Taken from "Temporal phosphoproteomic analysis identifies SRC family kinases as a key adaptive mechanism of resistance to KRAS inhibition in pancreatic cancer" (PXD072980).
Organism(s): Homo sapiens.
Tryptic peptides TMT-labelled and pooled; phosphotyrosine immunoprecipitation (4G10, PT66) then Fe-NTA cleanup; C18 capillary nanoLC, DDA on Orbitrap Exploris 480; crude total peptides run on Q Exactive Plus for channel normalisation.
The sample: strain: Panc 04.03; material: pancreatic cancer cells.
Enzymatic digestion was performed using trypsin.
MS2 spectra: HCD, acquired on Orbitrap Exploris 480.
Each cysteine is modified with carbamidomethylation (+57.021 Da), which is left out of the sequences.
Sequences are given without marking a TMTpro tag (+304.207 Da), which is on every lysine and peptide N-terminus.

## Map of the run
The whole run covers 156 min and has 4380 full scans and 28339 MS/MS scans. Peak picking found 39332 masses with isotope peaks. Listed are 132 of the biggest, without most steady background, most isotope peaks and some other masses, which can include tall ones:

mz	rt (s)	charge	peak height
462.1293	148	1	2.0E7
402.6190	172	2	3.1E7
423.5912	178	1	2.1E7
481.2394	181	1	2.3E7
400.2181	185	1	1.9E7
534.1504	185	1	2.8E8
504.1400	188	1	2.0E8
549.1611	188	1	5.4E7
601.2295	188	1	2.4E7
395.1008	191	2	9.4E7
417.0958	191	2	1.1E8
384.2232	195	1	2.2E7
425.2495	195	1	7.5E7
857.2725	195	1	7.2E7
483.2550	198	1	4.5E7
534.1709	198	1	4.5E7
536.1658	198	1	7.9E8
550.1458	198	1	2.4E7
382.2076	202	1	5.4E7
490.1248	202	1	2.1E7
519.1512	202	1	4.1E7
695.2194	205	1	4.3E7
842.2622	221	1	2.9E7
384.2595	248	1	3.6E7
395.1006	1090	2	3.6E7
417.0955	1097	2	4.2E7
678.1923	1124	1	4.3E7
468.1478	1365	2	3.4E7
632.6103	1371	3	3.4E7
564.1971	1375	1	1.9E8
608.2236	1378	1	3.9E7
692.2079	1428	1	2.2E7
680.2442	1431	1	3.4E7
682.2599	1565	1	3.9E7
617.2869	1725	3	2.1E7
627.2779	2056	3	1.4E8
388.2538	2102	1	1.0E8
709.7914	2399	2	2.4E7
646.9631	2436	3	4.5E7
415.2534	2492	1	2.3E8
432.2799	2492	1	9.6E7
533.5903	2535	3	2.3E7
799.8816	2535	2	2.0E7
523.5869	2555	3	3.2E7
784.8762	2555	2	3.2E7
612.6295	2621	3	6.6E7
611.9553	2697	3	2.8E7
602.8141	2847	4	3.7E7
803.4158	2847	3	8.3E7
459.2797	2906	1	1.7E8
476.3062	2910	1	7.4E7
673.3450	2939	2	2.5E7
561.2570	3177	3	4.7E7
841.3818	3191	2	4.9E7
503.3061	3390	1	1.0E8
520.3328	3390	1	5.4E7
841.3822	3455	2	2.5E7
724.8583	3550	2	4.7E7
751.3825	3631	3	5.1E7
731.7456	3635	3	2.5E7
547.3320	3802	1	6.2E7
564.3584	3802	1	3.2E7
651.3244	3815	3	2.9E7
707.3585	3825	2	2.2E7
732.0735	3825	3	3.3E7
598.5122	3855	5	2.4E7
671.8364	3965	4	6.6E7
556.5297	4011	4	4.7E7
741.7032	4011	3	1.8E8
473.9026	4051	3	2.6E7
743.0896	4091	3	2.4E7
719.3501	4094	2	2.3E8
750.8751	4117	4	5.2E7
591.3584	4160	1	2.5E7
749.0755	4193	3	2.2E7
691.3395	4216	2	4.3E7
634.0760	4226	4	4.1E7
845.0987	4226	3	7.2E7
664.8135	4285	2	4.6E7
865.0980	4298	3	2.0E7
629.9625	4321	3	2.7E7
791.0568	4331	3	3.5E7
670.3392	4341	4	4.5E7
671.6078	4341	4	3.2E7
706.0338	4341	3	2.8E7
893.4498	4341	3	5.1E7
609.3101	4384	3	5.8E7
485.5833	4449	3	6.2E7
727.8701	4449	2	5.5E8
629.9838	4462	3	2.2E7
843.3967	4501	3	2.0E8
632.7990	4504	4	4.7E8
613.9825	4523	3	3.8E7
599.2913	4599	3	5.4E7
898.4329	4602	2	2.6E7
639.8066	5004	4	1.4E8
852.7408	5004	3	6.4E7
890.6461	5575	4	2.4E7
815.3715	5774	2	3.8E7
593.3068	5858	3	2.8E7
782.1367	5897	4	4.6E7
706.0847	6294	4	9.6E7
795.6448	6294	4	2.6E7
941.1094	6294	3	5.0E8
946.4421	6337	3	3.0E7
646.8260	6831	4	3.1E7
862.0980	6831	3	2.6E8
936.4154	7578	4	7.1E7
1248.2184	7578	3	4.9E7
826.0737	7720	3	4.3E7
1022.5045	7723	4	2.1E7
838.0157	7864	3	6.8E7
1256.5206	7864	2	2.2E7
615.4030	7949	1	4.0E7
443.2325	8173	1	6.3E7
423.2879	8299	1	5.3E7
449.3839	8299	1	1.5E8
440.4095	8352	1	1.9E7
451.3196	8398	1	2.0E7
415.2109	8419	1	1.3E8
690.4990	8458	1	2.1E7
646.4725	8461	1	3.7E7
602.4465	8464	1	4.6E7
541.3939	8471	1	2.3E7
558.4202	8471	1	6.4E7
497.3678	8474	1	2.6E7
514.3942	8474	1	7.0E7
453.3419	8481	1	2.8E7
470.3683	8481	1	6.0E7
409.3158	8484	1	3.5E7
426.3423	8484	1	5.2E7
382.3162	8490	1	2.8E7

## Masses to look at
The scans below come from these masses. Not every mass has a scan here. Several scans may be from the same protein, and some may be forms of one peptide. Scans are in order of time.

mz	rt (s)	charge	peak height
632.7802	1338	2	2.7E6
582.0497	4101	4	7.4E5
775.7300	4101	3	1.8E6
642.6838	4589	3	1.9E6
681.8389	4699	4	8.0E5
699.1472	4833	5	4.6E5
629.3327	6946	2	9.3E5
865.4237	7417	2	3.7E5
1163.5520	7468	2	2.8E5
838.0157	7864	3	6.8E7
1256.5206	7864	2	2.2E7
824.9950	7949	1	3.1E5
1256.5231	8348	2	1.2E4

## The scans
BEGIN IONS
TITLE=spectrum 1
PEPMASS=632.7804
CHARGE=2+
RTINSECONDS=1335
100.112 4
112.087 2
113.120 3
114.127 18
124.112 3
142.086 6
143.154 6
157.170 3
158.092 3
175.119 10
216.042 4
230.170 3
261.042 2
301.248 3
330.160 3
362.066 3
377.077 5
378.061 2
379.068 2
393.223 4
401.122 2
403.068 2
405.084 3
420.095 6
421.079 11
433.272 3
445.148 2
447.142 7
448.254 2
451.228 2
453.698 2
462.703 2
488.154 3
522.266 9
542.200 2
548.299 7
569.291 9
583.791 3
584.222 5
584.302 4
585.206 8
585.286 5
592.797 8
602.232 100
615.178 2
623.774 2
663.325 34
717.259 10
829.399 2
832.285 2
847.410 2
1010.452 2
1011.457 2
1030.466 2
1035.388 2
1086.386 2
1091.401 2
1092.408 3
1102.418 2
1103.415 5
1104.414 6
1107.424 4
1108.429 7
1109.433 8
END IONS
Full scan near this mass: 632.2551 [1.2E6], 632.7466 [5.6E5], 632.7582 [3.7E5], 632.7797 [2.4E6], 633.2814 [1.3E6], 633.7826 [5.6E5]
Suggested sequence: QDDPSY(ph)R
Certainty: very strong, 99%
Next best: none close
Protein: Catenin beta-1 (CTNNB1, P35222)
Labelled peaks:
* 602.232 = y4
* 663.325 = b3
* 717.259 = y5
* 175.119 = y1
* 585.206 = y4-NH3
* 548.299 = b2
* 584.222 = y4-H2O
* 216.042 = imm(Y(ph))
* 433.272 = b1
* 583.791 = parent-H3PO4^2
* 488.154 = y3-NH3
* 158.092 = y1-NH3
* 832.285 = y6
* 847.410 = b5
* 623.774 = parent-H2O^2
* 112.087 = imm(R-NH3)
* 829.399 = b5-H2O
* 401.122 = y2-NH3

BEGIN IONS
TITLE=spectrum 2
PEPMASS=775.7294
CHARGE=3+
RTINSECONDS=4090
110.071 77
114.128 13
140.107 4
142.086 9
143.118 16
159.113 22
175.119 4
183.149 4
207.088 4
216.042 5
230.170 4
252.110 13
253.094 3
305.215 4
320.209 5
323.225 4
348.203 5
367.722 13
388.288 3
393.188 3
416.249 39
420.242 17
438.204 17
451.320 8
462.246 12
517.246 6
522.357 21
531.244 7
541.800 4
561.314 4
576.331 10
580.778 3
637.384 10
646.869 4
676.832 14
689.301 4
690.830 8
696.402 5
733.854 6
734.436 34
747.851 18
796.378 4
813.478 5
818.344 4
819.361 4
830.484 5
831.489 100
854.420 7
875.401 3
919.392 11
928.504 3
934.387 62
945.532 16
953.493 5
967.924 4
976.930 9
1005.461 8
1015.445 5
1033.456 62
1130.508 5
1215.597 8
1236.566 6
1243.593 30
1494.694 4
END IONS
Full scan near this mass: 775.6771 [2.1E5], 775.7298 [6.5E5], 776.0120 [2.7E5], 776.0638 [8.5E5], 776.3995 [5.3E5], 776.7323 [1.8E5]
Suggested sequence: DGVY(ph)DVPLHNPPDAK
Certainty: very strong, 99%
Next best: none close
Protein: Enhancer of filamentation 1 (NEDD9, Q14511)
Labelled peaks:
* 831.489 = y5
* 110.071 = imm(H)
* 1033.456 = b6
* 934.387 = b5
* 416.249 = y5^2
* 734.436 = y4
* 1243.593 = b8
* 522.357 = y2
* 747.851 = b10^2
* 420.242 = b1
* 945.532 = y6
* 367.722 = y4^2
* 252.110 = internal HN
* 462.246 = internal PLHN
* 576.331 = b3
* 637.384 = y3
* 1005.461 = a6
* 451.320 = y1
* 690.830 = b9^2
* 1215.597 = a8
* 813.478 = y5-H2O
* 1130.508 = b7
* 348.203 = internal PLH
* 696.402 = y10^2
* 216.042 = imm(Y(ph))
* 1015.445 = b6-H2O
* 305.215 = tag ion
* 1494.694 = b10
* 796.378 = b11^2
* 819.361 = b4
* 541.800 = y7^2
* 646.869 = y9^2
* 928.504 = y6-NH3

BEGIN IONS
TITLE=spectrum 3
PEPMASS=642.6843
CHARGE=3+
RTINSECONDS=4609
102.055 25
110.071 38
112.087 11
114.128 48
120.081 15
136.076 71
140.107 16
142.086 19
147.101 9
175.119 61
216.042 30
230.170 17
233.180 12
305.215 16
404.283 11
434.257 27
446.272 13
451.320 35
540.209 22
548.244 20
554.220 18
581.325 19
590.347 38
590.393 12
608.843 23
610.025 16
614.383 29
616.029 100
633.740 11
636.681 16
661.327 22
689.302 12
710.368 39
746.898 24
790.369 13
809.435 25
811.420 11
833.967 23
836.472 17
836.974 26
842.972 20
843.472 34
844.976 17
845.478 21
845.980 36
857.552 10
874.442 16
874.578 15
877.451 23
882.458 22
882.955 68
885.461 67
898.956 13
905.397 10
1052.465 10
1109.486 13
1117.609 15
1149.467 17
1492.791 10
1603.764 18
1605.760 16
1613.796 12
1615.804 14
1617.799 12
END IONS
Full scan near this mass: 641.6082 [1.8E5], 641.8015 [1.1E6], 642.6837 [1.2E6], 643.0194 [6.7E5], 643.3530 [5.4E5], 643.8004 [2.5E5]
Suggested sequence: EFEVY(ph)GPIKR
Certainty: very strong, 99%
Next best: none close
Protein: U1 small nuclear ribonucleoprotein 70 kDa (SNRNP70, P08621)
Labelled peaks:
* 136.076 = imm(Y)
* 175.119 = y1
* 710.368 = b3
* 216.042 = imm(Y(ph))
* 434.257 = b1
* 809.435 = b4
* 102.055 = imm(E)
* 746.898 = y9^2
* 608.843 = y7^2
* 581.325 = b2
* 636.681 = parent-H2O^3
* 610.025 = parent-H3PO4^3
* 305.215 = tag ion
* 874.578 = y5
* 120.081 = imm(F)
* 1117.609 = y6
* 1109.486 = b6
* 590.393 = y2-NH3
* 112.087 = imm(R-NH3)
* 1492.791 = y9
* 857.552 = y5-NH3
* 1052.465 = b5

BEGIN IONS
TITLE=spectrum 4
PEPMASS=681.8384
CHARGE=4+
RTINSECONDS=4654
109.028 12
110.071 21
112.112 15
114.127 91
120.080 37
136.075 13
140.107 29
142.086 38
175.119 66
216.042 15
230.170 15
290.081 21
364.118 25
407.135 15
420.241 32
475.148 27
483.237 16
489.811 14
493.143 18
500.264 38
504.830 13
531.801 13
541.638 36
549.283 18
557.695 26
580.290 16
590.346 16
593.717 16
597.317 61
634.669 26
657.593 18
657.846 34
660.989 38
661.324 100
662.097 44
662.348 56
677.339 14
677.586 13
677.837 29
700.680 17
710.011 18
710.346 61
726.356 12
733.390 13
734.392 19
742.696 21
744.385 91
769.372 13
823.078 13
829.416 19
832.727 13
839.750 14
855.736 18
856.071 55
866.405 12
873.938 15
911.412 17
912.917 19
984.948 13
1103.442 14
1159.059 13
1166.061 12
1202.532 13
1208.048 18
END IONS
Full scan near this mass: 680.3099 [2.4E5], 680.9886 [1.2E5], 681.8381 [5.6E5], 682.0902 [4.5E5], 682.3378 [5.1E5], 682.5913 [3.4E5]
Suggested sequence: DEAGLREKDY(ph)DFPPPMR
Certainty: very strong, 99%
Next best: none close
Protein: Enhancer of filamentation 1 (NEDD9, Q14511)
Labelled peaks:
* 744.385 = y6
* 175.119 = y1
* 597.317 = y5
* 500.264 = y4
* 660.989 = b11^3
* 120.080 = imm(F)
* 541.638 = b9^3
* 420.241 = b1
* 677.837 = parent-NH3^4 M+1
* 710.011 = b12^3
* 549.283 = b2
* 483.237 = y4-NH3
* 580.290 = y5-NH3
* 216.042 = imm(Y(ph))
* 677.339 = b4
* 677.586 = parent-NH3^4
* 136.075 = imm(Y)

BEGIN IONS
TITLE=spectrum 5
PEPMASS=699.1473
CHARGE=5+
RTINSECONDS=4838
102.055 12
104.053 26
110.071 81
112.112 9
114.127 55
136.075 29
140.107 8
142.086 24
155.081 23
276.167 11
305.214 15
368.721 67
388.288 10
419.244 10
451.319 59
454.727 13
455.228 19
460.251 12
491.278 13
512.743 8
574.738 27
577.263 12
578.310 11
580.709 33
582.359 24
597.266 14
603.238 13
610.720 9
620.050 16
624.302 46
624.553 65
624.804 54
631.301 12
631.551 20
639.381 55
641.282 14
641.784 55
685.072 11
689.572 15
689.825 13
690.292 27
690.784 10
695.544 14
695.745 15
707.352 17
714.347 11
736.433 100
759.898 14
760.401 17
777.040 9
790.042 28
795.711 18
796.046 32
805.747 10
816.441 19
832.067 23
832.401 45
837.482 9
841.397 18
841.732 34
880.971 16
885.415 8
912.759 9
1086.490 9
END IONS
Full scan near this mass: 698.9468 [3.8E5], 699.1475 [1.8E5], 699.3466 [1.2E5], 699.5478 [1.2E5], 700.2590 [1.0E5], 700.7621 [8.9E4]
Suggested sequence: ADSEYTDKLQHY(ph)TSGHMTPGMK via the M+2 peak
Certainty: strong, 90%
Next best: none close
Protein: Ephrin type-B receptor 2 (EPHB2, P29323)
Labelled peaks:
* 736.433 = y4
* 110.071 = imm(H)
* 368.721 = y4^2
* 451.319 = y1
* 639.381 = y3
* 841.732 = b16^3 M+1
* 796.046 = b15^3 M+1
* 136.075 = imm(Y)
* 104.053 = imm(M)
* 582.359 = y2
* 816.441 = b9^2
* 795.711 = b15^3
* 841.397 = b16^3
* 760.401 = b8^2 M+1
* 707.352 = b4
* 305.214 = tag ion
* 759.898 = b8^2
* 491.278 = b2
* 102.055 = imm(E)
* 578.310 = b3
* 419.244 = y5^2
* 837.482 = y5
* 1086.490 = b7

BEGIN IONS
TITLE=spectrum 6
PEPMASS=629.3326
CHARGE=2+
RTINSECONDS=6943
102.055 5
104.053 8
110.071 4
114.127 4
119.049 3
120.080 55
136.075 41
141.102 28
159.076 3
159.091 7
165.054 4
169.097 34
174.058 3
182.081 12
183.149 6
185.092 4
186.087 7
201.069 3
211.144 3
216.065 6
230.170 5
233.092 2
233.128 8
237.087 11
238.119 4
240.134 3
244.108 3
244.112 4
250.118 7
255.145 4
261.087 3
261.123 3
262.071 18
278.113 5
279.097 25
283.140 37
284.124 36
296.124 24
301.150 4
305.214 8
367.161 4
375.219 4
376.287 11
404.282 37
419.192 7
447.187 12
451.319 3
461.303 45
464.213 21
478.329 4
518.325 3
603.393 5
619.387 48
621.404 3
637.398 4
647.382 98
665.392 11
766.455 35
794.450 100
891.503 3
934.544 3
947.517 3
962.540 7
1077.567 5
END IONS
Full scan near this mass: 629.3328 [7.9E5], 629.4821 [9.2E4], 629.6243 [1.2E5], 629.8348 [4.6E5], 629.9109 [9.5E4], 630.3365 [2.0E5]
Suggested sequence: VGWFPANY
Certainty: very strong, 99%
Next best: none close
Protein: Proto-oncogene vav (VAV1, P15498)
Labelled peaks:
* 794.450 = b4
* 647.382 = b3
* 120.080 = imm(F)
* 619.387 = a3
* 461.303 = b2
* 136.075 = imm(Y)
* 283.140 = internal PAN
* 404.282 = b1
* 766.455 = a4
* 169.097 = internal PA
* 141.102 = internal PA-CO
* 279.097 = y2-NH3
* 296.124 = y2
* 464.213 = y4
* 182.081 = y1
* 447.187 = y4-NH3
* 376.287 = a1
* 305.214 = tag ion
* 962.540 = b6
* 186.087 = internal AN
* 159.091 = imm(W)
* 278.113 = y2-H2O
* 367.161 = y3
* 934.544 = a6
* 891.503 = b5
* 244.108 = internal GW

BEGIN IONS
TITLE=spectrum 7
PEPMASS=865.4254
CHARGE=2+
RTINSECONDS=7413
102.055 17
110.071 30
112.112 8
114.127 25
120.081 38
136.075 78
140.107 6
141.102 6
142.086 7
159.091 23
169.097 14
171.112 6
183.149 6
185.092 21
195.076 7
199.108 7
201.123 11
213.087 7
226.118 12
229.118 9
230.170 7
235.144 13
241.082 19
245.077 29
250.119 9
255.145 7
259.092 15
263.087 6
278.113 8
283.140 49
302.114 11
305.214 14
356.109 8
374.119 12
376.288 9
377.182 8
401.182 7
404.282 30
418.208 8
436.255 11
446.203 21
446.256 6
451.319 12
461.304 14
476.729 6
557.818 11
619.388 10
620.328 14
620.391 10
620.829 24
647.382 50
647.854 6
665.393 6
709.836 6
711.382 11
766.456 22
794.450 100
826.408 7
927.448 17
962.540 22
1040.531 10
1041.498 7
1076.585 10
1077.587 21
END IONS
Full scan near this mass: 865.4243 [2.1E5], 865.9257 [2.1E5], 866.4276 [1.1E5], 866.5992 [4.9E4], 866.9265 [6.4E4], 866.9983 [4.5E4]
Compared with scan 6, this peptide measures about 472.19 Da heavier. Recurring here: scan 6's b1, b2, b3, b4 and b6.
Suggested sequence: VGWFPANYVEED
Certainty: very strong, 99%
Next best: none close
Protein: Proto-oncogene vav (VAV1, P15498)
Labelled peaks:
* 794.450 = b4
* 136.075 = imm(Y)
* 647.382 = b3
* 283.140 = internal PAN
* 120.081 = imm(F)
* 404.282 = b1
* 245.077 = y2-H2O
* 159.091 = imm(W)
* 766.456 = a4
* 962.540 = b6
* 446.203 = internal PANY
* 241.082 = internal EE-H2O
* 102.055 = imm(E)
* 259.092 = internal EE
* 305.214 = tag ion
* 461.304 = b2
* 169.097 = internal PA
* 374.119 = y3-H2O
* 201.123 = internal VE-CO
* 1076.585 = b7
* 619.388 = a3
* 229.118 = internal VE
* 376.288 = a1
* 250.119 = internal NY-CO
* 377.182 = internal NYV
* 278.113 = internal NY
* 141.102 = internal PA-CO
* 263.087 = y2

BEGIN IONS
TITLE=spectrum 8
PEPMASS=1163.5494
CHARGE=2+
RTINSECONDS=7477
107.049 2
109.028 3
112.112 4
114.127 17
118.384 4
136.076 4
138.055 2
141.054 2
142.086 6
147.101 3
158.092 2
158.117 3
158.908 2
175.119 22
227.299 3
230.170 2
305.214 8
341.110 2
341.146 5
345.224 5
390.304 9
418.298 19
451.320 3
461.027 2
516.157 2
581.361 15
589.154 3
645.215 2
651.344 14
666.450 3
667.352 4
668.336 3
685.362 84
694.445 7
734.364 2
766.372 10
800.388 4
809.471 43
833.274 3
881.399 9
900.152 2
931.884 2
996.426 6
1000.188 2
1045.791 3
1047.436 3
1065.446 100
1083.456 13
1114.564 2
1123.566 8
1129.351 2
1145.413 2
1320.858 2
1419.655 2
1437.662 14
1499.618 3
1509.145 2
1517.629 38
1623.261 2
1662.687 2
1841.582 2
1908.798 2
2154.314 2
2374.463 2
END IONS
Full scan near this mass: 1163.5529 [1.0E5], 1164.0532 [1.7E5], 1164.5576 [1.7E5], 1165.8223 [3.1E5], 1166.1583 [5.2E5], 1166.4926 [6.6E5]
Suggested sequence: IYIDPFTY(ph)EDPNEAVR
Certainty: weak, 50%
Next best: IYIDPFT(ph)YEDPNEAVR, weak, 45%
The fragments leave the site open.
Protein: Ephrin type-B receptor 2 (EPHB2, P29323) (or a close relative)
Labelled peaks for the first candidate:
* 685.362 = y6
* 809.471 = b4
* 1517.629 = y12
* 175.119 = y1
* 418.298 = b1
* 581.361 = b2
* 390.304 = a1
* 305.214 = tag ion
* 694.445 = b3
* 341.146 = internal PNE
* 345.224 = y3
* 800.388 = y7
* 136.076 = imm(Y)
* 667.352 = y6-H2O
* 666.450 = a3
* 668.336 = y6-NH3
* 1499.618 = y12-H2O
* 589.154 = internal TY(ph)ED
* 833.274 = internal PFTY(ph)ED
* 1114.564 = parent-H3PO4^2
* 1908.798 = y15
* 158.092 = y1-NH3

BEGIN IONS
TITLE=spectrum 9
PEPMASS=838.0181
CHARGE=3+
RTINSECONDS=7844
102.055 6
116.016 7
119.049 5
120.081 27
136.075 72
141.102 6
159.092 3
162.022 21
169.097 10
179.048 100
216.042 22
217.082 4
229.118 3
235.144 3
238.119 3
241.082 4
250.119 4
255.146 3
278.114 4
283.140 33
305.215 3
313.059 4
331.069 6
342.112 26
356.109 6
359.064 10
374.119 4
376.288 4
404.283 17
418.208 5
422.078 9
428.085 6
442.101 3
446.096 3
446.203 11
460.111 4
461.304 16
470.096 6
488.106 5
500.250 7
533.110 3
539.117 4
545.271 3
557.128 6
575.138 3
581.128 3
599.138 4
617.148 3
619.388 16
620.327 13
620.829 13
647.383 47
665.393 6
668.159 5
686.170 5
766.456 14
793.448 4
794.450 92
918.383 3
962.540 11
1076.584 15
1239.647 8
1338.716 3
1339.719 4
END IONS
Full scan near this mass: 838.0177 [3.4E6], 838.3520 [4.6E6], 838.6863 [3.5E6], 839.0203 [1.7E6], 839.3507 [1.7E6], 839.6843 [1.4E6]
Compared with scan 7, the neutral mass is about 782.20 Da heavier. Shared peaks include that scan's b1, b2, b3, b4, b6 and b7.
Suggested sequence: VGWFPANYVEEDYSEY(ph)C
Certainty: moderate, 65%
Next best: VGWFPANYVEEDY(ph)SEYC, very weak, 20%; VGWFPANYVEEDYS(ph)EYC, very weak, 10%
The fragments leave the site open.
Protein: Proto-oncogene vav (VAV1, P15498)
Labelled peaks for the first candidate:
* 179.048 = y1
* 794.450 = b4
* 136.075 = imm(Y)
* 647.383 = b3
* 283.140 = internal PAN
* 120.081 = imm(F)
* 216.042 = imm(Y(ph))
* 404.283 = b1
* 461.304 = b2
* 619.388 = a3
* 1076.584 = b7
* 766.456 = a4
* 446.203 = internal PANY
* 962.540 = b6
* 169.097 = internal PA
* 422.078 = y2
* 1239.647 = b8
* 141.102 = internal PA-CO
* 102.055 = imm(E)
* 356.109 = internal EED-H2O
* 217.082 = internal SE
* 278.114 = internal NY
* 1339.719 = b9 M+1
* 250.119 = internal NY-CO
* 376.288 = a1
* 460.111 = internal SEY(ph)
* 374.119 = internal EED
* 1338.716 = b9
* 159.092 = imm(W)
* 545.271 = internal PANYV
* 533.110 = y3-H2O
* 305.215 = tag ion
* 229.118 = internal VE
* 442.101 = internal SEY(ph)-H2O

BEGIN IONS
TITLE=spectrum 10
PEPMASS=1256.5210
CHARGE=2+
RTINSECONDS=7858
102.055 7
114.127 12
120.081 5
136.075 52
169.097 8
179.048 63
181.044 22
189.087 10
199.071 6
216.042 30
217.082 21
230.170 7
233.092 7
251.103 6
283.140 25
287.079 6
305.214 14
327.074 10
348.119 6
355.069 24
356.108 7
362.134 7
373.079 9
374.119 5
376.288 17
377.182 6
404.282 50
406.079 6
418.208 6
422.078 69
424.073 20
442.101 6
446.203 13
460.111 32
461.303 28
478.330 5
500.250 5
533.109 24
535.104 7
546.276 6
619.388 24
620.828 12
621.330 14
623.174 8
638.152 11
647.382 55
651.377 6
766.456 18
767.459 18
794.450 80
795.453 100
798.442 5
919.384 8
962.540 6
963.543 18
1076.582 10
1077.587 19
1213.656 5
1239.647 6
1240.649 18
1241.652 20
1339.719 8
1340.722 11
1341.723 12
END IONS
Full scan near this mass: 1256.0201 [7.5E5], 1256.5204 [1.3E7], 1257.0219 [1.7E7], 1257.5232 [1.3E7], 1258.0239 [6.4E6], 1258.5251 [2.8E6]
Compared with scan 7, this peptide measures about 782.19 Da heavier. Recurring here: that scan's b1, b2, b3, b4, b6 and b7.
Suggested sequence: VGWFPANYVEEDYSEY(ph)C
Certainty: very strong, 99%
Next best: none close
Protein: Proto-oncogene vav (VAV1, P15498)
Labelled peaks:
* 794.450 = b4
* 422.078 = y2
* 179.048 = y1
* 647.382 = b3
* 136.075 = imm(Y)
* 404.282 = b1
* 460.111 = internal SEY(ph)
* 216.042 = imm(Y(ph))
* 461.303 = b2
* 283.140 = internal PAN
* 355.069 = internal EY(ph)-H2O
* 533.109 = y3-H2O
* 619.388 = a3
* 217.082 = internal SE
* 766.456 = a4
* 376.288 = a1
* 305.214 = tag ion
* 446.203 = internal PANY
* 638.152 = y4
* 1076.582 = b7
* 189.087 = internal SE-CO
* 373.079 = internal EY(ph)
* 169.097 = internal PA
* 623.174 = internal YSEY(ph)
* 102.055 = imm(E)
* 233.092 = internal YS-H2O
* 356.108 = internal EED-H2O
* 199.071 = internal SE-H2O
* 962.540 = b6
* 251.103 = internal YS
* 1239.647 = b8
* 377.182 = internal NYV
* 442.101 = internal SEY(ph)-H2O
* 374.119 = internal EED
* 120.081 = imm(F)

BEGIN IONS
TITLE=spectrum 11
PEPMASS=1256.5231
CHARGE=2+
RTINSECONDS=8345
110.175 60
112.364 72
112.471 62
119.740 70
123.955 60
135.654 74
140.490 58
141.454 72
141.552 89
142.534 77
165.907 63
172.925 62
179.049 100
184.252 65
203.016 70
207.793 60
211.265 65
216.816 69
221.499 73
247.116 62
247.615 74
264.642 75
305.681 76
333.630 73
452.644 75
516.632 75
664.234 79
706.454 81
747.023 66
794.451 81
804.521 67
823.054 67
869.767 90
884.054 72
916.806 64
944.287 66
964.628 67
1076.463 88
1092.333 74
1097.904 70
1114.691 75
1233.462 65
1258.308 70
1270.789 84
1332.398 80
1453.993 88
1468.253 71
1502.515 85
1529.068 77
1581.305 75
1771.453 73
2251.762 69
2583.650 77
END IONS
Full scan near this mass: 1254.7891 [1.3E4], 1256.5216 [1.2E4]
Suggested sequence: VGWFPANY(ph)VEEDYSEYC
Certainty: weak, 40%
Next best: VGWFPANYVEEDYSEY(ph)C, very weak, 10%
The fragments leave the site open.
Protein: Proto-oncogene vav (VAV1, P15498), if the peptide is right
Labelled peaks for the first candidate:
* 179.049 = y1
* 794.451 = b4

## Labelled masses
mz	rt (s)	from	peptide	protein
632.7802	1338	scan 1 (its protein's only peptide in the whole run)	QDDPSY(ph)R	CTNNB1 (rests on one peptide)
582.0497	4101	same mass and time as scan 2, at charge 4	DGVY(ph)DVPLHNPPDAK	NEDD9
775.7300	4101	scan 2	DGVY(ph)DVPLHNPPDAK	NEDD9
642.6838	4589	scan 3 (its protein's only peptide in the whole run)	EFEVY(ph)GPIKR	SNRNP70 (rests on one peptide)
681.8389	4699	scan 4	DEAGLREKDY(ph)DFPPPMR	NEDD9
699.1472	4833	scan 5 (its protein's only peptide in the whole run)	ADSEYTDKLQHY(ph)TSGHMTPGMK via the M+2 peak	EPHB2 (rests on one peptide)
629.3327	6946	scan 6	VGWFPANY	VAV1
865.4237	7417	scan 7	VGWFPANYVEED	VAV1
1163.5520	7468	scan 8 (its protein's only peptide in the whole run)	IYIDPFTY(ph)EDPNEAVR (site uncertain)	EPHB2 (or a close relative) (rests on one peptide)
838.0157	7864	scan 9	VGWFPANYVEEDYSEY(ph)C (site uncertain)	VAV1
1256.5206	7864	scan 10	VGWFPANYVEEDYSEY(ph)C	VAV1
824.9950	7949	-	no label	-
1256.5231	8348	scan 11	VGWFPANY(ph)VEEDYSEYC (only a guess)	VAV1, if the peptide is right

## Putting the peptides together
- Scans 2 and 4: 2 peptides of Enhancer of filamentation 1 (NEDD9, Q14511). These scans cover residues 232-248 and 342-356 of its 834 residues.
- Scans 5 and 8: 2 peptides of Ephrin type-B receptor 2 (EPHB2, P29323). These scans cover residues 573-610 of its 1055 residues. 1 of the peptides could also come from a close relative.
- Scans 6, 7, 9 and 10: 3 peptides of Proto-oncogene vav (VAV1, P15498). These scans cover residues 829-845 of its 845 residues. Scan 11 may belong here too.